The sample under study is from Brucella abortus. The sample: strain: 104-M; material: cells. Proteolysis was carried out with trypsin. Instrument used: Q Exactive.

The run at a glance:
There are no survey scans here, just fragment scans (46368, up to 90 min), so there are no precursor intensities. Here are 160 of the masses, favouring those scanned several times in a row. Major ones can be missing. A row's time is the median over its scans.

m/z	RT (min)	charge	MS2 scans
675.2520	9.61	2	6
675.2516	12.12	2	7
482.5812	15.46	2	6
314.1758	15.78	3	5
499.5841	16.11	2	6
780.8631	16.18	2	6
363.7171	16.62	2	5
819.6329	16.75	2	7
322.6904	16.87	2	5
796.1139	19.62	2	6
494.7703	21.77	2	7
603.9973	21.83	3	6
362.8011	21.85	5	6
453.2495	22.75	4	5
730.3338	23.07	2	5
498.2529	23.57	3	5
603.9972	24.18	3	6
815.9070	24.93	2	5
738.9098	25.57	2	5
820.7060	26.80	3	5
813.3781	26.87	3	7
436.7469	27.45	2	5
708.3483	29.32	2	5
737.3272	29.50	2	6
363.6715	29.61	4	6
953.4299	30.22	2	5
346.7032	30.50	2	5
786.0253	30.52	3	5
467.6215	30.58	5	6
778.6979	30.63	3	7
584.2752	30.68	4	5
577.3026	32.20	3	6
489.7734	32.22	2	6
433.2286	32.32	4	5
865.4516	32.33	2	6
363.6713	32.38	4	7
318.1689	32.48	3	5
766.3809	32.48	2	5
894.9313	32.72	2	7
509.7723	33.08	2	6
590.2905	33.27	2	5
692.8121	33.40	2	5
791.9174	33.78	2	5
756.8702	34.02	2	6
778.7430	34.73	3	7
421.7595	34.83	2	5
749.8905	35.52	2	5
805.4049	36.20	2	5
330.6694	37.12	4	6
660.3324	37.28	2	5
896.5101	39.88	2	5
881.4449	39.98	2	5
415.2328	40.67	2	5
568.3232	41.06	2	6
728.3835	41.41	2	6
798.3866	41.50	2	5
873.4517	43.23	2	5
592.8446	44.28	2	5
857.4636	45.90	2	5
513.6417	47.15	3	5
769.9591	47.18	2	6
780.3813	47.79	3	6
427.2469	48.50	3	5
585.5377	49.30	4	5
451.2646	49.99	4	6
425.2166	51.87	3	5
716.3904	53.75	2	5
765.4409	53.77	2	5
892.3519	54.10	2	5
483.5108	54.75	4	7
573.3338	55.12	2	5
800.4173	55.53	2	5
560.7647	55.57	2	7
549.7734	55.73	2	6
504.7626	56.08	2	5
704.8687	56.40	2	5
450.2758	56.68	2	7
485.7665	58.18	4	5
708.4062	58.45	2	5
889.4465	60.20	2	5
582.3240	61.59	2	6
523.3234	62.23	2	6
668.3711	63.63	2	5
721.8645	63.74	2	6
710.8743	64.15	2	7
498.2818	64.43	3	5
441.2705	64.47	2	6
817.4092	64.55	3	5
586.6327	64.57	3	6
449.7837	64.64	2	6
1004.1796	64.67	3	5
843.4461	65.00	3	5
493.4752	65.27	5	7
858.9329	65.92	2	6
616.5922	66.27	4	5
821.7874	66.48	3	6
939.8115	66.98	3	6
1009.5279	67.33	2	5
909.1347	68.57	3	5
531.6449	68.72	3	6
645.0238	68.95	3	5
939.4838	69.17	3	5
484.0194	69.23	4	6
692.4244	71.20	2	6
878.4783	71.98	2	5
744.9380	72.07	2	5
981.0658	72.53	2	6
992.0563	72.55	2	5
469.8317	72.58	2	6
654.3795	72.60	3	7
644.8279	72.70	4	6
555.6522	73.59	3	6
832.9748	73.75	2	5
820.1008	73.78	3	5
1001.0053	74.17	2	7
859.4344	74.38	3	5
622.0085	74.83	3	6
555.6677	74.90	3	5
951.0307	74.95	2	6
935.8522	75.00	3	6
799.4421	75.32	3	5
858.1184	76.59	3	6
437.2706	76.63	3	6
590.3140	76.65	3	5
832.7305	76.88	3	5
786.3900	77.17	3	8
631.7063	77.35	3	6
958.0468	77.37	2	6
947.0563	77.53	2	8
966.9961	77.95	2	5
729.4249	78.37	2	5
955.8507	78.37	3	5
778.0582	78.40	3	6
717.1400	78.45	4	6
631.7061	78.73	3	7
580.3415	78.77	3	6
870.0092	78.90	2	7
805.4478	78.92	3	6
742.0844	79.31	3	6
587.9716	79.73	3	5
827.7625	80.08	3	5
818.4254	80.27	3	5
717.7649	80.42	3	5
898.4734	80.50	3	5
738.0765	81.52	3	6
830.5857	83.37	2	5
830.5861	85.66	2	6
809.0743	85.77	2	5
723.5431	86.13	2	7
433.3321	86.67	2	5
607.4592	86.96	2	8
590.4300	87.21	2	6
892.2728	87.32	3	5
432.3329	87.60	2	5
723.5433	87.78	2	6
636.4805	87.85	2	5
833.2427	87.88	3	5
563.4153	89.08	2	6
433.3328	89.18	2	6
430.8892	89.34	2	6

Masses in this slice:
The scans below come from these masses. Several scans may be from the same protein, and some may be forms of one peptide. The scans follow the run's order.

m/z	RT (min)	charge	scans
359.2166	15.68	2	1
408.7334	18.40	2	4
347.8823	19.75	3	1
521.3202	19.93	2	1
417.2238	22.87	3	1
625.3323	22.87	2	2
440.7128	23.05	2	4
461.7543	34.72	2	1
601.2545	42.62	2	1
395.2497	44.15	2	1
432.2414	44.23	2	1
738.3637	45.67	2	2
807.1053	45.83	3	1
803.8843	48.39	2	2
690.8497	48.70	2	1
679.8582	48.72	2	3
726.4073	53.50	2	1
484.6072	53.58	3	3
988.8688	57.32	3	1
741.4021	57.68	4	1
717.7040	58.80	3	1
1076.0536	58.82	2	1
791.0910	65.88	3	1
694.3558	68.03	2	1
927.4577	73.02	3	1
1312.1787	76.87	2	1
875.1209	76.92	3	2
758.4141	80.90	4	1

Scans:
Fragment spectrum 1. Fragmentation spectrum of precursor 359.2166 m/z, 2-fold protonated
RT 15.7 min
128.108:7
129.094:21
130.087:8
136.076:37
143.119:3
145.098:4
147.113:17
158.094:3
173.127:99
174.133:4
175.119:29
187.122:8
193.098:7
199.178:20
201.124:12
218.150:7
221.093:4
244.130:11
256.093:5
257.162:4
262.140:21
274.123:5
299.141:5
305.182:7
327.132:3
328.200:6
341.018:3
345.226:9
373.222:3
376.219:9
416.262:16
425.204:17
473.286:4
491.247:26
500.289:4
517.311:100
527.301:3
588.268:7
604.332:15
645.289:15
Matched peaks: 175.119 -> y1 +R; 345.226 -> y3 +AV; 416.262 -> y4 +A; 517.311 -> y5 +T; 201.124 -> b2 +TV; 158.094 -> y1-NH3; 257.162 -> y2-NH3; 328.200 -> y3-NH3; 500.289 -> y5-NH3; 173.127 -> a2; 244.130 -> TAA internal; 174.133 -> a2 isotope
Peptide: TVTAAVR
Confidence in the match: confident, 98%
Protein: Long-chain acyl-CoA thioester hydrolase, hypothetical (BruAb1_1502, Q57C04)

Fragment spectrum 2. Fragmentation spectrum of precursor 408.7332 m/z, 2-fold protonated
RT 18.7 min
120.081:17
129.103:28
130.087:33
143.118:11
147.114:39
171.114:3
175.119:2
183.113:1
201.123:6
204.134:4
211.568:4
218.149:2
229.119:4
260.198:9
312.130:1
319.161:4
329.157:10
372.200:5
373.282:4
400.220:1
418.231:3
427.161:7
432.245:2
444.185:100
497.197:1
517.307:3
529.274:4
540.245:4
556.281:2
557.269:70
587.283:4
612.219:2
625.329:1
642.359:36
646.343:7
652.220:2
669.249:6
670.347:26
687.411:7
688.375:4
Matched peaks: 147.114 -> y1 +K; 260.198 -> y2 +L; 373.282 -> y3 +L; 329.157 -> b3 +RGD; 444.185 -> b4 +D; 557.269 -> b5 +L; 670.347 -> b6 +L; 129.103 -> y1-H2O; 130.087 -> y1-NH3; 312.130 -> b3-NH3; 427.161 -> b4-NH3; 540.245 -> b5-NH3; 529.274 -> a5; 642.359 -> a6; 400.220 -> precursor-NH3++; 201.123 -> DL-CO internal; 229.119 -> DL internal
Peptide: RGDDLLK
Confidence in the match: confident, 98%
Protein: Succinylglutamate desuccinylase/Aspartoacylase catalytic domain-containing protein (BruAb1_0312, Q57F72)

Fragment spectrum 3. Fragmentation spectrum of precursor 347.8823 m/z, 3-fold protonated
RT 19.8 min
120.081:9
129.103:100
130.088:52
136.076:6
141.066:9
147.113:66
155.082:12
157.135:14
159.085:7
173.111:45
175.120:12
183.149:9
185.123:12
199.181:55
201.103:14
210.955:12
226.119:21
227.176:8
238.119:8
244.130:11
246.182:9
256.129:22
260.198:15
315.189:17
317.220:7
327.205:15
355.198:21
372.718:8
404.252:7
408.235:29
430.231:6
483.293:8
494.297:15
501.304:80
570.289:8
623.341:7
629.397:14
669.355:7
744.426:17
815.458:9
Matched peaks: 147.113 -> y1 +K; 246.182 -> y2 +V; 317.220 -> y3 +A; 404.252 -> y4 +S; 501.304 -> y5 +P; 629.397 -> y6 +K; 744.426 -> y7 +D; 372.718 -> y7++; 815.458 -> y8 +A; 408.235 -> y8++; 227.176 -> b2 +LL; 129.103 -> y1-H2O; 130.088 -> y1-NH3; 483.293 -> y5-H2O; 199.181 -> a2; 238.119 -> PSA-H2O internal; 244.130 -> DK internal; 256.129 -> PSA internal; 355.198 -> PSAV internal
Peptide: LLADKPSAVK
Confidence in the match: confident, 99%
Protein: Succinylglutamate desuccinylase/Aspartoacylase catalytic domain-containing protein (BruAb1_0312, Q57F72)

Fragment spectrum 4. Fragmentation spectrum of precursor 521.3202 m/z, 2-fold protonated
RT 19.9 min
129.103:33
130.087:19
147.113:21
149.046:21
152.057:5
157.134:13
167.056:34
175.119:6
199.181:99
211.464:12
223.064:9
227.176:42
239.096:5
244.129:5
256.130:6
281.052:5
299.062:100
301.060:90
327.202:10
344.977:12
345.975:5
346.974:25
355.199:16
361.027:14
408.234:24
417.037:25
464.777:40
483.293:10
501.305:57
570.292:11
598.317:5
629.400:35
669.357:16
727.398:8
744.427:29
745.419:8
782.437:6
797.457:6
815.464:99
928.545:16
Same neutral mass as scan 3, at another charge and at about the same time. The peaks in common include scan 3's b2, y1, y5, y6, y7, y8 and y8++.
Matched peaks: 147.113 -> y1 +K; 501.305 -> y5; 629.400 -> y6 +K; 744.427 -> y7 +D; 815.464 -> y8 +A; 408.234 -> y8++; 928.545 -> y9 +L; 464.777 -> y9++; 227.176 -> b2 +LL; 129.103 -> y1-H2O; 130.087 -> y1-NH3; 483.293 -> y5-H2O; 727.398 -> y7-NH3; 797.457 -> y8-H2O; 199.181 -> a2; 244.129 -> DK internal; 256.130 -> PSA internal; 355.199 -> PSAV internal
Peptide: LLADKPSAVK
Confidence in the match: confident, 99%
Protein: Succinylglutamate desuccinylase/Aspartoacylase catalytic domain-containing protein (BruAb1_0312, Q57F72)

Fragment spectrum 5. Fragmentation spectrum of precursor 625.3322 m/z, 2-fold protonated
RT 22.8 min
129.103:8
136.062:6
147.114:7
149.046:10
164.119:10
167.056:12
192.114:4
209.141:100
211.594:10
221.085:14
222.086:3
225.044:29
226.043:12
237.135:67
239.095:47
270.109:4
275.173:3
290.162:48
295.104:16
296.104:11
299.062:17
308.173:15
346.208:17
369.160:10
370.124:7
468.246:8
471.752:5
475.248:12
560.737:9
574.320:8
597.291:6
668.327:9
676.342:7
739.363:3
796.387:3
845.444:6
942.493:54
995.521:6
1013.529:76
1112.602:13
Matched peaks: 147.114 -> y1 +K; 275.173 -> y3 +GA; 346.208 -> y4 +A; 475.248 -> y5 +E; 574.320 -> y6 +V; 845.444 -> y9 +GDV; 942.493 -> y10 +P; 471.752 -> y10++; 1013.529 -> y11 +A; 1112.602 -> y12 +V; 237.135 -> b2 +HV; 308.173 -> b3 +A; 676.342 -> b7; 129.103 -> y1-H2O; 995.521 -> y11-H2O; 290.162 -> b3-H2O; 209.141 -> a2; 270.109 -> PGD internal; 468.246 -> PGDVV internal; 597.291 -> PGDVVE internal
Peptide: HVAPGDVVEAGAK
Confidence in the match: confident, 99%
Protein: Succinylglutamate desuccinylase/Aspartoacylase catalytic domain-containing protein (BruAb1_0312, Q57F72)

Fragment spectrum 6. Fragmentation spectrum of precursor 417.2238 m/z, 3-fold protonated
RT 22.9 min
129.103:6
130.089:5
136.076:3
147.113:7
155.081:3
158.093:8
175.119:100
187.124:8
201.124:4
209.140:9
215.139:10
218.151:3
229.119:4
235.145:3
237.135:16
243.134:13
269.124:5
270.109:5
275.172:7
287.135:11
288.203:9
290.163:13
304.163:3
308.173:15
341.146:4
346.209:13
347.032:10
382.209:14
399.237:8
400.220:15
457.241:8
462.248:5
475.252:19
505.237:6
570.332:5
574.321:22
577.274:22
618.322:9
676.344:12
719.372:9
The same neutral mass as scan 5, at another charge and at about the same time. Shared peaks include scan 5's b2, b3, b7, y1, y3, y4, y5 and y6.
Matched peaks: 147.113 -> y1 +K; 218.151 -> y2 +A; 275.172 -> y3 +G; 346.209 -> y4 +A; 475.252 -> y5 +E; 574.321 -> y6 +V; 237.135 -> b2 +HV; 308.173 -> b3 +A; 462.248 -> b5 +PG; 577.274 -> b6 +D; 676.344 -> b7 +V; 129.103 -> y1-H2O; 201.124 -> y2-NH3; 457.241 -> y5-H2O; 290.163 -> b3-H2O; 209.140 -> a2; 270.109 -> PGD internal; 341.146 -> APGD internal
Peptide: HVAPGDVVEAGAK
Confidence in the match: confident, 99%
Protein: Succinylglutamate desuccinylase/Aspartoacylase catalytic domain-containing protein (BruAb1_0312, Q57F72)

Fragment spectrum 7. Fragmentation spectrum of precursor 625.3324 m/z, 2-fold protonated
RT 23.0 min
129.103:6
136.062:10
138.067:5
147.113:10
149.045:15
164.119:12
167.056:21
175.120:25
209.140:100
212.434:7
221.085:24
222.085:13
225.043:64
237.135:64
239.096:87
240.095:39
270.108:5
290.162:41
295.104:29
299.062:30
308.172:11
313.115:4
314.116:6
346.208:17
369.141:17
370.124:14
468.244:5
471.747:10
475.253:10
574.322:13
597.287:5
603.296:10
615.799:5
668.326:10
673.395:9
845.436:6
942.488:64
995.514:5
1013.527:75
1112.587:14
The same precursor as scan 5 and at about the same time. Shared peaks include scan 5's y4, y5, y6, y9, y10, y10++, y11 and y12.
Matched peaks: 147.113 -> y1 +K; 346.208 -> y4 +AGA; 475.253 -> y5 +E; 574.322 -> y6 +V; 673.395 -> y7 +V; 845.436 -> y9 +GD; 942.488 -> y10 +P; 471.747 -> y10++; 1013.527 -> y11 +A; 1112.587 -> y12 +V; 237.135 -> b2 +HV; 308.172 -> b3 +A; 129.103 -> y1-H2O; 995.514 -> y11-H2O; 290.162 -> b3-H2O; 209.140 -> a2; 270.108 -> PGD internal; 468.244 -> PGDVV internal; 597.287 -> PGDVVE internal
Peptide: HVAPGDVVEAGAK
Confidence in the match: confident, 99%
Protein: Succinylglutamate desuccinylase/Aspartoacylase catalytic domain-containing protein (BruAb1_0312, Q57F72)

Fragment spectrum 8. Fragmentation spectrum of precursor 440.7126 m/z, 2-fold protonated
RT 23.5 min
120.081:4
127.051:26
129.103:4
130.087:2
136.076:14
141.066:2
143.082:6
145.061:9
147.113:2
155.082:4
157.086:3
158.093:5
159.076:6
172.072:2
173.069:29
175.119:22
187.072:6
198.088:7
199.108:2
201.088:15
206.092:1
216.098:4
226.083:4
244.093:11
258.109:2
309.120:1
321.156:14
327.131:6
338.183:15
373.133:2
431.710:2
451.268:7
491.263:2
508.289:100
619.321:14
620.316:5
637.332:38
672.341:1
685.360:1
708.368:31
Matched peaks: 175.119 -> y1 +R; 338.183 -> y2 +Y; 451.268 -> y3 +L; 508.289 -> y4 +G; 637.332 -> y5 +E; 708.368 -> y6 +A; 244.093 -> b3 +GDA; 373.133 -> b4 +E; 158.093 -> y1-NH3; 321.156 -> y2-NH3; 491.263 -> y4-NH3; 619.321 -> y5-H2O; 226.083 -> b3-H2O; 145.061 -> a2; 216.098 -> a3; 431.710 -> precursor-H2O++; 159.076 -> DA-CO internal; 187.072 -> DA internal; 201.088 -> AE internal; 258.109 -> AEG internal; 136.076 -> imm Y
Peptide: GDAEGLYR
Confidence in the match: confident, 99%
Protein: Succinylglutamate desuccinylase/Aspartoacylase catalytic domain-containing protein (BruAb1_0312, Q57F72)

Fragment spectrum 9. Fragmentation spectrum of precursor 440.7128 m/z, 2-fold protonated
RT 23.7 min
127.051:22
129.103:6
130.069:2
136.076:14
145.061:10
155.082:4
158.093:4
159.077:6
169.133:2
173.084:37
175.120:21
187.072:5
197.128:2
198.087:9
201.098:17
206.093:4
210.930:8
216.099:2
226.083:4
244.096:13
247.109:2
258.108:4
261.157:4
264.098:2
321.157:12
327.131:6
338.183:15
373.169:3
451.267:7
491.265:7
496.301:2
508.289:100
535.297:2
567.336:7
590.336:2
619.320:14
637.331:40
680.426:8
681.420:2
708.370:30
The same precursor as scan 8 and at about the same time. Shared peaks include that scan's b3, y1, y2, y3, y4, y5 and y6.
Matched peaks: 175.120 -> y1 +R; 338.183 -> y2 +Y; 451.267 -> y3 +L; 508.289 -> y4 +G; 637.331 -> y5 +E; 708.370 -> y6 +A; 244.096 -> b3 +GDA; 158.093 -> y1-NH3; 321.157 -> y2-NH3; 491.265 -> y4-NH3; 619.320 -> y5-H2O; 226.083 -> b3-H2O; 145.061 -> a2; 216.099 -> a3; 159.077 -> DA-CO internal; 187.072 -> DA internal; 258.108 -> AEG internal; 136.076 -> imm Y
Peptide: GDAEGLYR
Confidence in the match: confident, 99%
Protein: Succinylglutamate desuccinylase/Aspartoacylase catalytic domain-containing protein (BruAb1_0312, Q57F72)

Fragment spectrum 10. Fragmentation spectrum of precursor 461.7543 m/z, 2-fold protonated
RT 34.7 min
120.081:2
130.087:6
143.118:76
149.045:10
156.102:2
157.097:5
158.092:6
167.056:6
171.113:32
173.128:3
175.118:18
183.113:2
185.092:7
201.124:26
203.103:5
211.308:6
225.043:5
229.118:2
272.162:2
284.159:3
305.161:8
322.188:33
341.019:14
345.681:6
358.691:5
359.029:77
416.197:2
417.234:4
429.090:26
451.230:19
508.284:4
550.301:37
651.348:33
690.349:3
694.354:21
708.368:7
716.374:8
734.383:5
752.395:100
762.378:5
Matched peaks: 175.118 -> y1 +R; 322.188 -> y2 +F; 451.230 -> y3 +E; 550.301 -> y4 +V; 651.348 -> y5 +T; 752.395 -> y6 +T; 171.113 -> b2 +AV; 272.162 -> b3 +T; 158.092 -> y1-NH3; 305.161 -> y2-NH3; 734.383 -> y6-H2O; 417.234 -> y7-H2O++; 143.118 -> a2; 173.128 -> VT-CO internal; 183.113 -> VT-H2O internal; 185.092 -> TT-H2O internal; 201.124 -> VT internal; 203.103 -> TT internal; 229.118 -> VE internal; 120.081 -> imm F
Peptide: AVTTVEFR
Confidence in the match: confident, 99%
Protein: Succinylglutamate desuccinylase/Aspartoacylase catalytic domain-containing protein (BruAb1_0312, Q57F72)

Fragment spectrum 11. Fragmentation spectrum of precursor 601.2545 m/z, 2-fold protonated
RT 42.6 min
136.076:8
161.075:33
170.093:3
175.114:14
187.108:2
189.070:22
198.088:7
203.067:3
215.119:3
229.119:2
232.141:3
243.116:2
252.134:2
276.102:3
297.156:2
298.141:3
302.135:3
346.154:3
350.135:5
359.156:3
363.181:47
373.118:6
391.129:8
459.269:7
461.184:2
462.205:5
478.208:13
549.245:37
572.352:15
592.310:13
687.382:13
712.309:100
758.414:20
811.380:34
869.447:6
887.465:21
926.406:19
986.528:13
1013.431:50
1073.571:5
Matched peaks: 232.141 -> y2 +GR; 363.181 -> y3 +M; 478.208 -> y4 +D; 549.245 -> y5 +A; 712.309 -> y6 +Y; 811.380 -> y7 +V; 926.406 -> y8 +D; 1013.431 -> y9 +S; 189.070 -> b2 +GM; 276.102 -> b3 +S; 391.129 -> b4 +D; 346.154 -> y3-NH3; 461.184 -> y4-NH3; 373.118 -> b4-H2O; 161.075 -> a2; 203.067 -> SD internal; 302.135 -> SDV internal; 350.135 -> YAD internal; 136.076 -> imm Y
Peptide: GMSDVYADMGR
Confidence in the match: confident, 99%
Protein: Succinylglutamate desuccinylase/Aspartoacylase catalytic domain-containing protein (BruAb1_0312, Q57F72)

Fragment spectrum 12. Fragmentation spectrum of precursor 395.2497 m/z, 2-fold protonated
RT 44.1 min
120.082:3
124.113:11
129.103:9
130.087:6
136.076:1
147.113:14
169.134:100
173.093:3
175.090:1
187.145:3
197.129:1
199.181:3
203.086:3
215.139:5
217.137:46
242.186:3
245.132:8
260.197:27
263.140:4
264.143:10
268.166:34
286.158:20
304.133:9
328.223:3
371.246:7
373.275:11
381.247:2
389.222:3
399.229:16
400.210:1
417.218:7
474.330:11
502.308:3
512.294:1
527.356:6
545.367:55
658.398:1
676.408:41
Matched peaks: 147.113 -> y1 +K; 260.197 -> y2 +L; 474.330 -> y4 +TL; 545.367 -> y5 +A; 676.408 -> y6 +M; 245.132 -> b2 +LM; 417.218 -> b4 +AT; 129.103 -> y1-H2O; 130.087 -> y1-NH3; 242.186 -> y2-H2O; 527.356 -> y5-H2O; 658.398 -> y6-H2O; 512.294 -> b5-H2O; 217.137 -> a2; 389.222 -> a4; 173.093 -> AT internal; 175.090 -> MA-CO internal; 187.145 -> TL-CO internal; 197.129 -> TL-H2O internal; 203.086 -> MA internal; 215.139 -> TL internal; 304.133 -> MAT internal; 328.223 -> TLL internal
Peptide: LMATLLK
Confidence in the match: confident, 99%
Protein: Succinylglutamate desuccinylase/Aspartoacylase catalytic domain-containing protein (BruAb1_0312, Q57F72)

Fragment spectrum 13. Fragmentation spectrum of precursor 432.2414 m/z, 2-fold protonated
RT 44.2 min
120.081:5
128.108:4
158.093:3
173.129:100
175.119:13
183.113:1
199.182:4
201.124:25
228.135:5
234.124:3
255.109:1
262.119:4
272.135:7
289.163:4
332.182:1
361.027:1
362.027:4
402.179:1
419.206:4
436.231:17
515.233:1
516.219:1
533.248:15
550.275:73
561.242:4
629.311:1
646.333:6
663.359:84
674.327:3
Matched peaks: 175.119 -> y1 +R; 289.163 -> y2 +N; 436.231 -> y3 +F; 550.275 -> y4 +N; 663.359 -> y5 +I; 332.182 -> y5++; 201.124 -> b2 +SL; 158.093 -> y1-NH3; 272.135 -> y2-NH3; 419.206 -> y3-NH3; 533.248 -> y4-NH3; 646.333 -> y5-NH3; 183.113 -> b2-H2O; 173.129 -> a2; 228.135 -> IN internal; 234.124 -> NF-CO internal; 262.119 -> NF internal; 120.081 -> imm F
Peptide: SLINFNR
Confidence in the match: confident, 99%
Protein: Succinylglutamate desuccinylase/Aspartoacylase catalytic domain-containing protein (BruAb1_0312, Q57F72)

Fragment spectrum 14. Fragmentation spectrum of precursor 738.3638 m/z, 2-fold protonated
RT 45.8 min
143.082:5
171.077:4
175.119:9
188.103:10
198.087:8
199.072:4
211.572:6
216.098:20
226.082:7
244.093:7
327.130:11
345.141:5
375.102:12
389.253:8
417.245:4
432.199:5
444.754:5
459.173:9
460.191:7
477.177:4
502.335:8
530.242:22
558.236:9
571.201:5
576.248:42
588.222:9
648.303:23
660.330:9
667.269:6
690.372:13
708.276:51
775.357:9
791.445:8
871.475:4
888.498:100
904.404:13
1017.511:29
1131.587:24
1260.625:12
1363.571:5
Matched peaks: 175.119 -> y1 +R; 389.253 -> y3 +TI; 502.335 -> y4 +L; 791.445 -> y7 +TGM; 888.498 -> y8 +P; 444.754 -> y8++; 1131.587 -> y10 +NE; 1260.625 -> y11 +E; 216.098 -> b2 +NT; 345.141 -> b3 +E; 588.222 -> b5 +NE; 871.475 -> y8-NH3; 198.087 -> b2-H2O; 199.072 -> b2-NH3; 327.130 -> b3-H2O; 571.201 -> b5-NH3; 667.269 -> b6-H2O; 188.103 -> a2; 226.082 -> EN-H2O internal; 244.093 -> EN internal
Peptide: NTENEPTGMLTIR
Confidence in the match: confident, 99%
Protein: Long-chain acyl-CoA thioester hydrolase, hypothetical (BruAb1_1502, Q57C04)

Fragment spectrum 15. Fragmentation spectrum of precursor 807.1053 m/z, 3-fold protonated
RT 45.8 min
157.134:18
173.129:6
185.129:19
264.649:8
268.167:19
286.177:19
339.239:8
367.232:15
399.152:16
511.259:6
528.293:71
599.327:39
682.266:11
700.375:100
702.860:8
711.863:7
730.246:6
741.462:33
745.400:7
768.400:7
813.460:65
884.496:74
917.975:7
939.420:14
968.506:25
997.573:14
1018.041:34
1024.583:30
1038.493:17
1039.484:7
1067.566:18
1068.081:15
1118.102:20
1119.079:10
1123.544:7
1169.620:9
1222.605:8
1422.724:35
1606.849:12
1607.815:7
Matched peaks: 528.293 -> y5; 264.649 -> y5++; 599.327 -> y6 +A; 700.375 -> y7 +T; 813.460 -> y8 +I; 884.496 -> y9 +A; 997.573 -> y10 +I; 1169.620 -> y12 +GD; 917.975 -> y18++; 968.506 -> y19++ +T; 1018.041 -> y20++ +V; 1067.566 -> y21++ +V; 1118.102 -> y22++ +T; 185.129 -> b2 +LA; 286.177 -> b3 +T; 741.462 -> b7; 1024.583 -> b10 +PGE; 1422.724 -> b14; 711.863 -> b14++; 768.400 -> b15++ +I; 1606.849 -> b16 +A; 511.259 -> y5-NH3; 268.167 -> b3-H2O; 367.232 -> b4-H2O; 702.860 -> b14-H2O++; 157.134 -> a2; 399.152 -> PEGD internal
Peptide: LATVVTRPGEPEGDIAITAPQAGR
Confidence in the match: confident, 99%
Protein: Succinylglutamate desuccinylase/Aspartoacylase catalytic domain-containing protein (BruAb1_0312, Q57F72)

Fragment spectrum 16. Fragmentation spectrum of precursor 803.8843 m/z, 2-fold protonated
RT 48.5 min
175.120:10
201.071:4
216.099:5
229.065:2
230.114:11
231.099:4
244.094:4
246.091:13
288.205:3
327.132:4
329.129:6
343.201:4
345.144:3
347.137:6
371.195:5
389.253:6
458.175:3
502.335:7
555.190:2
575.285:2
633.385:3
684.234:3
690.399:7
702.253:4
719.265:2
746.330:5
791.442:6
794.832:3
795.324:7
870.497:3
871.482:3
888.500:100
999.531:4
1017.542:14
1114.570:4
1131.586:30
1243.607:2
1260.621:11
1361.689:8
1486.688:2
Compared with scan 14, the neutral mass is about 131.04 Da heavier. Shared peaks include that scan's y1, y3, y4, y7, y8, y10 and y11. Moved by the same mass: that scan's b2 to 347.137 (b3 here), b5 to 719.265 (b6 here).
Matched peaks: 175.120 -> y1 +R; 288.205 -> y2 +I; 389.253 -> y3 +T; 502.335 -> y4 +L; 633.385 -> y5 +M; 690.399 -> y6 +G; 791.442 -> y7 +T; 888.500 -> y8 +P; 1017.542 -> y9 +E; 1131.586 -> y10 +N; 1260.621 -> y11 +E; 1361.689 -> y12 +T; 246.091 -> b2 +MN; 347.137 -> b3 +T; 719.265 -> b6 +ENE; 870.497 -> y8-H2O; 871.482 -> y8-NH3; 999.531 -> y9-H2O; 1114.570 -> y10-NH3; 1243.607 -> y11-NH3; 229.065 -> b2-NH3; 329.129 -> b3-H2O; 458.175 -> b4-H2O; 702.253 -> b6-NH3; 216.099 -> NT internal; 231.099 -> TE internal; 244.094 -> EN internal
Peptide: MNTENEPTGMLTIR
Confidence in the match: confident, 99%
Protein: Long-chain acyl-CoA thioester hydrolase, hypothetical (BruAb1_1502, Q57C04)

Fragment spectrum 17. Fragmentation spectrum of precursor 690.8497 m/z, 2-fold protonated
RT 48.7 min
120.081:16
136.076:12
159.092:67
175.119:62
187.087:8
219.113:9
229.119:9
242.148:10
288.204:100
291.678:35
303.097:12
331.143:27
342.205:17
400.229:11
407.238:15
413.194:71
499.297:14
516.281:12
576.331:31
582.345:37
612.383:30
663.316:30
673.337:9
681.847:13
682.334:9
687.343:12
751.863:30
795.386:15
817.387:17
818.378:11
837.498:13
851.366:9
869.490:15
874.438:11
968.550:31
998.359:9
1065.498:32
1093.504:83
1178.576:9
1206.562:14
Matched peaks: 175.119 -> y1 +R; 288.204 -> y2 +L; 869.490 -> y8; 968.550 -> y9 +V; 219.113 -> b2 +FA; 851.366 -> b9; 1093.504 -> b11 +IE; 1206.562 -> b12 +L; 1065.498 -> a11; 1178.576 -> a12; 681.847 -> precursor-H2O++; 682.334 -> precursor-NH3++; 120.081 -> imm F
Peptide: FAGDVPGNAIELR and a sodium ion in place of a proton (+21.982 Da), position not fixed by the fragments
Confidence in the match: fairly confident, 90%
Protein: Succinylglutamate desuccinylase/Aspartoacylase catalytic domain-containing protein (BruAb1_0312, Q57F72)

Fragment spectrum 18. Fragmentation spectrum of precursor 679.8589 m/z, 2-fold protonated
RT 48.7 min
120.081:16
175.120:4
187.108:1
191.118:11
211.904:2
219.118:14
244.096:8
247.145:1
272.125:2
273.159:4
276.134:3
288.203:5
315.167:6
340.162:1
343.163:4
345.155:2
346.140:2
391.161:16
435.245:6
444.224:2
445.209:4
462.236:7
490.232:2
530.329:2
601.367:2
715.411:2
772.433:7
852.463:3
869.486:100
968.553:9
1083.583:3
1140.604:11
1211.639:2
Compared with scan 17, this peptide measures about 21.98 Da lighter. Shared peaks include scan 17's y1, y2, y8 and y9.
Matched peaks: 175.120 -> y1 +R; 288.203 -> y2 +L; 530.329 -> y4 +IE; 601.367 -> y5 +A; 715.411 -> y6 +N; 772.433 -> y7 +G; 869.486 -> y8 +P; 435.245 -> y8++; 968.553 -> y9 +V; 1083.583 -> y10 +D; 1140.604 -> y11 +G; 1211.639 -> y12 +A; 276.134 -> b3 +FAG; 391.161 -> b4 +D; 490.232 -> b5 +V; 852.463 -> y8-NH3; 191.118 -> a2; 462.236 -> a5; 272.125 -> GDV internal; 340.162 -> PGNA internal; 343.163 -> AGDV internal; 120.081 -> imm F
Peptide: FAGDVPGNAIELR
Confidence in the match: confident, 99%
Protein: Succinylglutamate desuccinylase/Aspartoacylase catalytic domain-containing protein (BruAb1_0312, Q57F72)

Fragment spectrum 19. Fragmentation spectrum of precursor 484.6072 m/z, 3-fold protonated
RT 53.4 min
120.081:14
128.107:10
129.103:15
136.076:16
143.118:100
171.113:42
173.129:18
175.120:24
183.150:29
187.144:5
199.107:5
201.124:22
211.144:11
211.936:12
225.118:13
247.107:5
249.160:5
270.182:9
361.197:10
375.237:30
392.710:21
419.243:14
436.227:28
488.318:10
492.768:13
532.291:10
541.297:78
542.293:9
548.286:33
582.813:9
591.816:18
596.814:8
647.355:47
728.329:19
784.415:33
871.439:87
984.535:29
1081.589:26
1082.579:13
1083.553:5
Matched peaks: 175.120 -> y1 +R; 419.243 -> y3 +MI; 548.286 -> y4 +E; 647.355 -> y5 +V; 784.415 -> y6 +H; 392.710 -> y6++; 871.439 -> y7 +S; 436.227 -> y7++; 984.535 -> y8 +L; 492.768 -> y8++; 1081.589 -> y9 +P; 541.297 -> y9++; 591.816 -> y10++ +T; 171.113 -> b2 +GL; 270.182 -> b3 +V; 582.813 -> b11++; 532.291 -> y9-H2O++; 143.118 -> a2; 173.129 -> VT-CO internal; 183.150 -> PL-CO internal; 199.107 -> TP internal; 201.124 -> VT internal; 211.144 -> PL internal
Peptide: GLVTPLSHVEMIR
Confidence in the match: confident, 99%
Protein: Succinylglutamate desuccinylase/Aspartoacylase catalytic domain-containing protein (BruAb1_0312, Q57F72)

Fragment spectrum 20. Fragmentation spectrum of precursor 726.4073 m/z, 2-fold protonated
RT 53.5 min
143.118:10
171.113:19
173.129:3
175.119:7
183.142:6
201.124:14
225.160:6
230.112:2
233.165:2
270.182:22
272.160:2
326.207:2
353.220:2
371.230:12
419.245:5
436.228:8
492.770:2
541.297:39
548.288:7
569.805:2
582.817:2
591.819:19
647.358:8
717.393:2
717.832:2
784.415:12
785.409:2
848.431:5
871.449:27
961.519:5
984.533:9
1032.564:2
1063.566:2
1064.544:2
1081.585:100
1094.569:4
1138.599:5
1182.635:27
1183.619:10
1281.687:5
The same neutral mass as scan 19, in a different charge state and at about the same time. Shared peaks include scan 19's y6, y7, y7++, y8, y8++, y9, y9++ and y10++.
Matched peaks: 175.119 -> y1 +R; 419.245 -> y3 +MI; 548.288 -> y4 +E; 647.358 -> y5 +V; 784.415 -> y6 +H; 871.449 -> y7 +S; 436.228 -> y7++; 984.533 -> y8 +L; 492.770 -> y8++; 1081.585 -> y9 +P; 541.297 -> y9++; 1182.635 -> y10 +T; 591.819 -> y10++; 171.113 -> b2 +GL; 270.182 -> b3 +V; 371.230 -> b4 +T; 1063.566 -> y9-H2O; 353.220 -> b4-H2O; 143.118 -> a2; 173.129 -> VT-CO internal; 201.124 -> VT internal
Peptide: GLVTPLSHVEMIR
Confidence in the match: confident, 99%
Protein: Succinylglutamate desuccinylase/Aspartoacylase catalytic domain-containing protein (BruAb1_0312, Q57F72)

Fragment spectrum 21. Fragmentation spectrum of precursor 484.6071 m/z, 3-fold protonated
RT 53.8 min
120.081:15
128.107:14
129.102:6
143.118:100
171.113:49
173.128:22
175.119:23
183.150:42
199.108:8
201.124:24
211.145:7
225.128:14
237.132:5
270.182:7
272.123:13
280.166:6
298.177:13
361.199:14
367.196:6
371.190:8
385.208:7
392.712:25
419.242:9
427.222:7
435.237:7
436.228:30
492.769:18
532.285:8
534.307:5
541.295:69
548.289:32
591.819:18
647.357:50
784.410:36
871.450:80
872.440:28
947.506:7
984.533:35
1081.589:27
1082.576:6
The same precursor as scan 19 and at about the same time. The peaks in common include scan 19's y6++, y7, y7++, y8, y8++, y9, y9++ and y10++.
Matched peaks: 175.119 -> y1 +R; 419.242 -> y3 +MI; 548.289 -> y4 +E; 647.357 -> y5 +V; 784.410 -> y6 +H; 392.712 -> y6++; 871.450 -> y7 +S; 436.228 -> y7++; 984.533 -> y8 +L; 492.769 -> y8++; 1081.589 -> y9 +P; 541.295 -> y9++; 591.819 -> y10++ +T; 171.113 -> b2 +GL; 270.182 -> b3 +V; 427.222 -> y7-H2O++; 532.285 -> y9-H2O++; 143.118 -> a2; 173.128 -> VT-CO internal; 183.150 -> PL-CO internal; 199.108 -> TP internal; 201.124 -> VT internal; 211.145 -> PL internal; 280.166 -> VTP-H2O internal; 298.177 -> VTP internal; 435.237 -> PLSH internal; 534.307 -> PLSHV internal
Peptide: GLVTPLSHVEMIR
Confidence in the match: confident, 99%
Protein: Succinylglutamate desuccinylase/Aspartoacylase catalytic domain-containing protein (BruAb1_0312, Q57F72)

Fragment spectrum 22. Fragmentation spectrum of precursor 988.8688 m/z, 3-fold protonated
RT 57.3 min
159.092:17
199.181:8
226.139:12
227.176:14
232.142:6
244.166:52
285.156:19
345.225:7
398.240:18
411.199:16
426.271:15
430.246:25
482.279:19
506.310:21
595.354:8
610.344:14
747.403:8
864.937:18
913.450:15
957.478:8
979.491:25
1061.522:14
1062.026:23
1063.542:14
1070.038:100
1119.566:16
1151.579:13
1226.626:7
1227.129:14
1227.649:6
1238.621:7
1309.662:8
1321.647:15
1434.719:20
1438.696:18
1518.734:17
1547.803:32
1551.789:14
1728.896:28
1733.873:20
Matched peaks: 232.142 -> y2 +GR; 345.225 -> y3 +L; 482.279 -> y4 +H; 610.344 -> y5 +Q; 747.403 -> y6 +H; 1518.734 -> y13; 1728.896 -> y15 +PI; 864.937 -> y15++; 957.478 -> y17++ +AN; 1070.038 -> y19++ +PQ; 1119.566 -> y20++ +V; 1226.626 -> y22++ +TL; 227.176 -> b2 +IL; 398.240 -> b4 +GN; 913.450 -> y16-NH3++; 1061.522 -> y19-NH3++; 595.354 -> b6-NH3; 199.181 -> a2; 285.156 -> LGN internal; 411.199 -> PQAN internal; 159.092 -> imm W; 1062.026 -> y19-NH3++ isotope; 1227.129 -> y22++ isotope
Peptide: ILGNITLVPQANPIGSNQWQAHQHLGR isolated at M+2
Confidence in the match: confident, 99%
Protein: Succinylglutamate desuccinylase/Aspartoacylase catalytic domain-containing protein (BruAb1_0312, Q57F72)

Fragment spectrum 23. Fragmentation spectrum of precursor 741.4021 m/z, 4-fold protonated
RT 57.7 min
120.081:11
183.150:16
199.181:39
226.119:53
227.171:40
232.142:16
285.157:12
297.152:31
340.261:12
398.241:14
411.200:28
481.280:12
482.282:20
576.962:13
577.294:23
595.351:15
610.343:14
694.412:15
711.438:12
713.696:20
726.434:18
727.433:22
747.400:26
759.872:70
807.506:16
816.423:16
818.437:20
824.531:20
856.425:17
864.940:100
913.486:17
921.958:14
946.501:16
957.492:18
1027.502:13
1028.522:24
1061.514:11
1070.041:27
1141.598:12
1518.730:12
Matched peaks: 232.142 -> y2 +GR; 482.282 -> y4 +HL; 610.343 -> y5 +Q; 747.400 -> y6 +H; 818.437 -> y7 +A; 946.501 -> y8 +Q; 1518.730 -> y13; 759.872 -> y13++; 816.423 -> y14++ +I; 864.940 -> y15++ +P; 576.962 -> y15+++; 921.958 -> y16++ +N; 957.492 -> y17++ +A; 1070.041 -> y19++ +PQ; 713.696 -> y19+++; 398.241 -> b4; 824.531 -> b8; 856.425 -> y15-NH3++; 1061.514 -> y19-NH3++; 595.351 -> b6-NH3; 807.506 -> b8-NH3; 199.181 -> a2; 226.119 -> PQ internal; 285.157 -> LGN internal; 411.200 -> PQAN internal; 577.294 -> y15+++ isotope
Peptide: ILGNITLVPQANPIGSNQWQAHQHLGR
Confidence in the match: confident, 98%
Protein: Succinylglutamate desuccinylase/Aspartoacylase catalytic domain-containing protein (BruAb1_0312, Q57F72)

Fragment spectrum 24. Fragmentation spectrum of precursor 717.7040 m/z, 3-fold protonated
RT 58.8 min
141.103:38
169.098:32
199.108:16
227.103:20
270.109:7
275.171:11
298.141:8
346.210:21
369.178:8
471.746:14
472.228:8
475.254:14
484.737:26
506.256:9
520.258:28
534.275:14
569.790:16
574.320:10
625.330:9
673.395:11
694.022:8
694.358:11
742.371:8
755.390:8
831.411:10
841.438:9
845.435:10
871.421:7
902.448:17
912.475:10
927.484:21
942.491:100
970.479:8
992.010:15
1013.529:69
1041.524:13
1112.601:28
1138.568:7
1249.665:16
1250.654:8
Compared with scan 7, the neutral mass is about 901.44 Da heavier. The peaks in common include scan 7's y5, y6, y7, y9, y10, y10++, y11 and y12. Moved by the same mass: scan 7's b2 to 1138.568 (b11 here).
Matched peaks: 275.171 -> y3 +GAK; 346.210 -> y4 +A; 475.254 -> y5 +E; 574.320 -> y6 +V; 673.395 -> y7 +V; 845.435 -> y9 +GD; 942.491 -> y10 +P; 471.746 -> y10++; 1013.529 -> y11 +A; 1112.601 -> y12 +V; 1249.665 -> y13 +H; 625.330 -> y13++; 927.484 -> y19++; 992.010 -> y20++ +E; 694.022 -> y21+++ +P; 169.098 -> b2 +AP; 298.141 -> b3 +E; 755.390 -> b8; 902.448 -> b9 +F; 520.258 -> b10++ +H; 1138.568 -> b11 +V; 569.790 -> b11++; 141.103 -> a2; 199.108 -> PE-CO internal; 227.103 -> PE internal; 270.109 -> PGD internal; 369.178 -> PGDV internal; 694.358 -> y21+++ isotope
Peptide: APEGGMVLFHVAPGDVVEAGAK
Confidence in the match: confident, 99%
Protein: Succinylglutamate desuccinylase/Aspartoacylase catalytic domain-containing protein (BruAb1_0312, Q57F72)

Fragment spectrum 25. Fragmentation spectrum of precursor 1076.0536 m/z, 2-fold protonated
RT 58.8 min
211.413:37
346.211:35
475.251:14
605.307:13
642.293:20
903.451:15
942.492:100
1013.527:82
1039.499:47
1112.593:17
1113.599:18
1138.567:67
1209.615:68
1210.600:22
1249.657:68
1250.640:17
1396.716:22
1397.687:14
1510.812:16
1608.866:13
The same neutral mass as scan 24, at another charge and at about the same time. The peaks in common include that scan's b11, y4, y5, y10, y11, y12 and y13.
Matched peaks: 346.211 -> y4; 475.251 -> y5 +E; 942.492 -> y10; 1013.527 -> y11 +A; 1112.593 -> y12 +V; 1249.657 -> y13 +H; 1396.716 -> y14 +F; 1608.866 -> y16 +VL; 642.293 -> b7; 1039.499 -> b10 +LFH; 1138.567 -> b11 +V; 1209.615 -> b12 +A; 605.307 -> b12++; 903.451 -> b18++; 1113.599 -> y12 isotope
Peptide: APEGGMVLFHVAPGDVVEAGAK
Confidence in the match: fairly confident, 90%
Protein: Succinylglutamate desuccinylase/Aspartoacylase catalytic domain-containing protein (BruAb1_0312, Q57F72)

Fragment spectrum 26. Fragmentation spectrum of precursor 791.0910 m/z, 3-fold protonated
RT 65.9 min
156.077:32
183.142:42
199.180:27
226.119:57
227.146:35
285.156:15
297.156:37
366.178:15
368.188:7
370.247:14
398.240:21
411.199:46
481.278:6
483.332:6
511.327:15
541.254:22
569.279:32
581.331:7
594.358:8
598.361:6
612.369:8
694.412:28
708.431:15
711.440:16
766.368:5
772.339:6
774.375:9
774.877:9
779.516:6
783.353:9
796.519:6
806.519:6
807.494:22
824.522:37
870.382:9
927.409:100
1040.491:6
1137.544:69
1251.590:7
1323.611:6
Against scan 23, the neutral mass is about 591.33 Da lighter. Shared peaks include scan 23's b4 and b8. Moved by the same mass, divided by the ion's charge: scan 23's y6 to 156.077 (y1 here), y13 to 927.409 (y8 here), y15++ to 569.279 (y10++ here), y19++ to 774.375 (y14++ here).
Matched peaks: 156.077 -> y1 +H; 541.254 -> y4 +WQA; 783.353 -> y6 +NQ; 870.382 -> y7 +S; 927.409 -> y8 +G; 1040.491 -> y9 +I; 1137.544 -> y10 +P; 569.279 -> y10++; 1251.590 -> y11 +N; 774.375 -> y14++ +PQA; 398.240 -> b4; 511.327 -> b5 +I; 612.369 -> b6 +T; 824.522 -> b8 +LV; 594.358 -> b6-H2O; 708.431 -> b7-NH3; 806.519 -> b8-H2O; 807.494 -> b8-NH3; 199.180 -> a2; 370.247 -> a4; 483.332 -> a5; 226.119 -> PQ internal; 285.156 -> LGN internal; 297.156 -> PQA internal; 411.199 -> PQAN internal; 774.877 -> y14++ isotope
Peptide: ILGNITLVPQANPIGSNQWQAH
Confidence in the match: confident, 98%
Protein: Succinylglutamate desuccinylase/Aspartoacylase catalytic domain-containing protein (BruAb1_0312, Q57F72)

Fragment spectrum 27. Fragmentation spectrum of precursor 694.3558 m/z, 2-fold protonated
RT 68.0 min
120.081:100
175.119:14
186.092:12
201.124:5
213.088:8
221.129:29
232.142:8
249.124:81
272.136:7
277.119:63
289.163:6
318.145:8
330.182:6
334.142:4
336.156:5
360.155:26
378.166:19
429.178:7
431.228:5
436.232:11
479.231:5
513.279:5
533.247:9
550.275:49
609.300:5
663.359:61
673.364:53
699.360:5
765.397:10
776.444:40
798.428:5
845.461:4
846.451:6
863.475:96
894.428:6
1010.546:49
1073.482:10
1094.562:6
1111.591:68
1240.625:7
Relative to scan 13, this peptide measures about 524.23 Da heavier. The peaks in common include that scan's y1, y2, y3, y4 and y5.
Matched peaks: 175.119 -> y1 +R; 289.163 -> y2 +N; 436.232 -> y3 +F; 550.275 -> y4 +N; 663.359 -> y5 +I; 776.444 -> y6 +L; 863.475 -> y7 +S; 1010.546 -> y8 +F; 1111.591 -> y9 +T; 1240.625 -> y10 +E; 277.119 -> b2 +FE; 378.166 -> b3 +T; 272.136 -> y2-NH3; 533.247 -> y4-NH3; 845.461 -> y7-H2O; 846.451 -> y7-NH3; 1094.562 -> y9-NH3; 360.155 -> b3-H2O; 249.124 -> a2; 201.124 -> SL internal; 318.145 -> TFS-H2O internal; 336.156 -> TFS internal; 120.081 -> imm F
Peptide: FETFSLINFNR
Confidence in the match: confident, 99%
Protein: Succinylglutamate desuccinylase/Aspartoacylase catalytic domain-containing protein (BruAb1_0312, Q57F72)

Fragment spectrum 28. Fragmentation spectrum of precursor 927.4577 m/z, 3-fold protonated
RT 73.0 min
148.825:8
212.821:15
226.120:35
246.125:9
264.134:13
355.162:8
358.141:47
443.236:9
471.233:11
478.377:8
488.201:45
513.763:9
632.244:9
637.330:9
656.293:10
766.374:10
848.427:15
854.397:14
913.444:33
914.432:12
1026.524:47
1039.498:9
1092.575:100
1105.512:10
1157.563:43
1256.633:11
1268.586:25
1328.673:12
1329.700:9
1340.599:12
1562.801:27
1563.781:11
Matched peaks: 488.201 -> y4; 656.293 -> y6 +PA; 854.397 -> y8 +PT; 1039.498 -> y10 +GK; 1340.599 -> y13 +DAD; 637.330 -> b6; 766.374 -> b7 +E; 913.444 -> b8 +F; 1026.524 -> b9 +I; 513.763 -> b9++; 1157.563 -> b10 +M; 1256.633 -> b11 +V; 355.162 -> PQE internal
Peptide: DLVTHAEFIMVALDADGKPTPAPQED
Confidence in the match: fairly confident, 90%
Protein: Long-chain acyl-CoA thioester hydrolase, hypothetical (BruAb1_1502, Q57C04)

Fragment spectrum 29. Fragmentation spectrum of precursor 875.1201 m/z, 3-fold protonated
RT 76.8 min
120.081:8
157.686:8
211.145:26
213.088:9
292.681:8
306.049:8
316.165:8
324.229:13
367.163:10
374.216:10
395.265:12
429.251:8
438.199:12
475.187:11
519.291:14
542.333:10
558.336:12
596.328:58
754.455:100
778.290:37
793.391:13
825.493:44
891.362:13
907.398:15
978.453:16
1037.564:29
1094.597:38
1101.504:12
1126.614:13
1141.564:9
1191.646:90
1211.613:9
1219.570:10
Matched peaks: 374.216 -> y3 +AQR; 558.336 -> y5 +AL; 754.455 -> y7 +PV; 825.493 -> y8 +A; 1037.564 -> y10 +PD; 519.291 -> y10++; 1094.597 -> y11 +G; 1191.646 -> y12 +P; 596.328 -> y12++; 316.165 -> b3 +AFP; 429.251 -> b4 +L; 542.333 -> b5 +L; 211.145 -> PL internal; 213.088 -> PD internal; 324.229 -> PLL internal; 367.163 -> PGPD internal; 438.199 -> PGPDA internal; 120.081 -> imm F
Peptide: AFPLLPDFDTSDLPGPDAPVALAQR
Confidence in the match: fairly confident, 90%
Protein: Succinylglutamate desuccinylase/Aspartoacylase catalytic domain-containing protein (BruAb1_0312, Q57F72)

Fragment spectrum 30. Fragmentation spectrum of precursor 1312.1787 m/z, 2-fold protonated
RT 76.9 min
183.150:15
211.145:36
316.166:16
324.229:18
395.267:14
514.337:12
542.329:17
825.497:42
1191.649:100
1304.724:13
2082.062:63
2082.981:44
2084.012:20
The same neutral mass as scan 29, in a different charge state and at about the same time. Shared peaks include scan 29's b3, b5, y8 and y12.
Matched peaks: 825.497 -> y8; 1191.649 -> y12; 1304.724 -> y13 +L; 316.166 -> b3 +AFP; 542.329 -> b5 +LL; 514.337 -> a5; 183.150 -> PL-CO internal; 211.145 -> PL internal; 324.229 -> PLL internal
Peptide: AFPLLPDFDTSDLPGPDAPVALAQR
Confidence in the match: tentative, 60%
Protein: Succinylglutamate desuccinylase/Aspartoacylase catalytic domain-containing protein (BruAb1_0312, Q57F72), if the peptide is right

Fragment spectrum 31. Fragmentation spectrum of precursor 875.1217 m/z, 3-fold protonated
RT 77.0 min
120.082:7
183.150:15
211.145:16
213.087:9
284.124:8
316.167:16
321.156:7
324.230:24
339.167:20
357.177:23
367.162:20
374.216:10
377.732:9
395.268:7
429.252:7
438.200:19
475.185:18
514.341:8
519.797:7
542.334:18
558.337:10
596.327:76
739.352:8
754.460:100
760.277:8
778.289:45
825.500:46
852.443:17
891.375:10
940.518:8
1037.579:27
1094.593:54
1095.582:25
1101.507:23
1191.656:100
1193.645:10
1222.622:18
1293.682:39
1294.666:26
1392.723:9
The same precursor as scan 29 and at about the same time. Shared peaks include scan 29's y3, y5, y7, y8, y10, y11, y12 and y12++.
Matched peaks: 374.216 -> y3 +AQR; 558.337 -> y5 +AL; 754.460 -> y7 +PV; 377.732 -> y7++; 825.500 -> y8 +A; 940.518 -> y9 +D; 1037.579 -> y10 +P; 1094.593 -> y11 +G; 1191.656 -> y12 +P; 596.327 -> y12++; 316.167 -> b3 +AFP; 429.252 -> b4 +L; 542.334 -> b5 +L; 514.341 -> a5; 183.150 -> PL-CO internal; 211.145 -> PL internal; 213.087 -> PD internal; 284.124 -> PDA internal; 324.230 -> PLL internal; 367.162 -> PGPD internal; 438.200 -> PGPDA internal; 475.185 -> PDFD internal; 120.082 -> imm F
Peptide: AFPLLPDFDTSDLPGPDAPVALAQR
Confidence in the match: fairly confident, 90%
Protein: Succinylglutamate desuccinylase/Aspartoacylase catalytic domain-containing protein (BruAb1_0312, Q57F72)

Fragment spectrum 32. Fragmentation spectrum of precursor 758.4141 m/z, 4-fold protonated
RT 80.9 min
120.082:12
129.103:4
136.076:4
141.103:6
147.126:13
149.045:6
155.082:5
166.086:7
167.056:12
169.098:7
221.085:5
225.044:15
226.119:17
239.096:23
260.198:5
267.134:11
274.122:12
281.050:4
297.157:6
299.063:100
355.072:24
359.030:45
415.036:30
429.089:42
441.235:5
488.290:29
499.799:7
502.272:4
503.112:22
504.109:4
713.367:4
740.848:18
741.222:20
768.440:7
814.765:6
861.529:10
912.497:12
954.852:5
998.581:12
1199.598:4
Matched peaks: 260.198 -> y2 +LK; 488.290 -> y4 +PM; 861.529 -> y7 +FLI; 998.581 -> y8 +H; 499.799 -> y8++; 768.440 -> y14++; 954.852 -> y27+++; 169.098 -> b2 +AP; 226.119 -> b3 +G; 297.157 -> b4 +A; 129.103 -> y1-H2O; 141.103 -> a2; 120.082 -> imm F; 136.076 -> imm Y
Peptide: APGAYLQSSLHGAELPGQAALHFLIPMLK
Confidence in the match: fairly confident, 90%
Protein: Succinylglutamate desuccinylase/Aspartoacylase catalytic domain-containing protein (BruAb1_0312, Q57F72)

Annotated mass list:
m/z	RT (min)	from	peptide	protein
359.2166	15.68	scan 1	TVTAAVR	Long-chain acyl-CoA thioester hydrolase, hypothetical (Q57C04)
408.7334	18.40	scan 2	RGDDLLK	Succinylglutamate desuccinylase/Aspartoacylase catalytic domain-containing protein (Q57F72)
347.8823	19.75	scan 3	LLADKPSAVK	Succinylglutamate desuccinylase/Aspartoacylase catalytic domain-containing protein (Q57F72)
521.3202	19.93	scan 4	LLADKPSAVK	Succinylglutamate desuccinylase/Aspartoacylase catalytic domain-containing protein (Q57F72)
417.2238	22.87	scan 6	HVAPGDVVEAGAK	Succinylglutamate desuccinylase/Aspartoacylase catalytic domain-containing protein (Q57F72)
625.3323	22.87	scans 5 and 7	HVAPGDVVEAGAK	Succinylglutamate desuccinylase/Aspartoacylase catalytic domain-containing protein (Q57F72)
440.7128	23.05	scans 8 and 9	GDAEGLYR	Succinylglutamate desuccinylase/Aspartoacylase catalytic domain-containing protein (Q57F72)
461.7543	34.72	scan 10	AVTTVEFR	Succinylglutamate desuccinylase/Aspartoacylase catalytic domain-containing protein (Q57F72)
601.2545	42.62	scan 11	GMSDVYADMGR	Succinylglutamate desuccinylase/Aspartoacylase catalytic domain-containing protein (Q57F72)
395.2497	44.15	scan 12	LMATLLK	Succinylglutamate desuccinylase/Aspartoacylase catalytic domain-containing protein (Q57F72)
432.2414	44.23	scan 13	SLINFNR	Succinylglutamate desuccinylase/Aspartoacylase catalytic domain-containing protein (Q57F72)
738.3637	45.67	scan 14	NTENEPTGMLTIR	Long-chain acyl-CoA thioester hydrolase, hypothetical (Q57C04)
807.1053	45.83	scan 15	LATVVTRPGEPEGDIAITAPQAGR	Succinylglutamate desuccinylase/Aspartoacylase catalytic domain-containing protein (Q57F72)
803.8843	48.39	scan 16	MNTENEPTGMLTIR	Long-chain acyl-CoA thioester hydrolase, hypothetical (Q57C04)
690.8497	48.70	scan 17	FAGDVPGNAIELR with a sodium ion in place of a proton (+21.982 Da) (unlocalised)	Succinylglutamate desuccinylase/Aspartoacylase catalytic domain-containing protein (Q57F72)
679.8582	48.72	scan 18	FAGDVPGNAIELR	Succinylglutamate desuccinylase/Aspartoacylase catalytic domain-containing protein (Q57F72)
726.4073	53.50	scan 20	GLVTPLSHVEMIR	Succinylglutamate desuccinylase/Aspartoacylase catalytic domain-containing protein (Q57F72)
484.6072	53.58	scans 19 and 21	GLVTPLSHVEMIR	Succinylglutamate desuccinylase/Aspartoacylase catalytic domain-containing protein (Q57F72)
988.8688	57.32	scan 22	ILGNITLVPQANPIGSNQWQAHQHLGR isolated at M+2	Succinylglutamate desuccinylase/Aspartoacylase catalytic domain-containing protein (Q57F72)
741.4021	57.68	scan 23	ILGNITLVPQANPIGSNQWQAHQHLGR	Succinylglutamate desuccinylase/Aspartoacylase catalytic domain-containing protein (Q57F72)
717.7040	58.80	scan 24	APEGGMVLFHVAPGDVVEAGAK	Succinylglutamate desuccinylase/Aspartoacylase catalytic domain-containing protein (Q57F72)
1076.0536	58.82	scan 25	APEGGMVLFHVAPGDVVEAGAK	Succinylglutamate desuccinylase/Aspartoacylase catalytic domain-containing protein (Q57F72)
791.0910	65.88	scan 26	ILGNITLVPQANPIGSNQWQAH	Succinylglutamate desuccinylase/Aspartoacylase catalytic domain-containing protein (Q57F72)
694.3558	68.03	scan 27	FETFSLINFNR	Succinylglutamate desuccinylase/Aspartoacylase catalytic domain-containing protein (Q57F72)
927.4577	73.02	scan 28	DLVTHAEFIMVALDADGKPTPAPQED	Long-chain acyl-CoA thioester hydrolase, hypothetical (Q57C04)
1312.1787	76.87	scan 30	AFPLLPDFDTSDLPGPDAPVALAQR (uncertain)	Succinylglutamate desuccinylase/Aspartoacylase catalytic domain-containing protein (Q57F72), if the peptide is right
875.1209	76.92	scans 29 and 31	AFPLLPDFDTSDLPGPDAPVALAQR	Succinylglutamate desuccinylase/Aspartoacylase catalytic domain-containing protein (Q57F72)
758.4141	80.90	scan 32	APGAYLQSSLHGAELPGQAALHFLIPMLK	Succinylglutamate desuccinylase/Aspartoacylase catalytic domain-containing protein (Q57F72)

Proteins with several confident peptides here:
- Scans 1, 14, 16 and 28: 4 peptides of Long-chain acyl-CoA thioester hydrolase, hypothetical (BruAb1_1502, Q57C04). These scans cover residues 1-14, 53-59 and 104-129 of its 129 residues.
- Scans 2, 3, 4, 5, 6, 7, 8, 9, 10, 11, 12, 13, 15, 17, 18, 19, 20, 21, 22, 23, 24, 25, 26, 27, 29, 31 and 32: 17 peptides of Succinylglutamate desuccinylase/Aspartoacylase catalytic domain-containing protein (BruAb1_0312, Q57F72). These scans cover residues 8-20, 31-59, 67-136, 212-238, 259-317 and 329-345 of its 353 residues. Scan 30 may belong here too.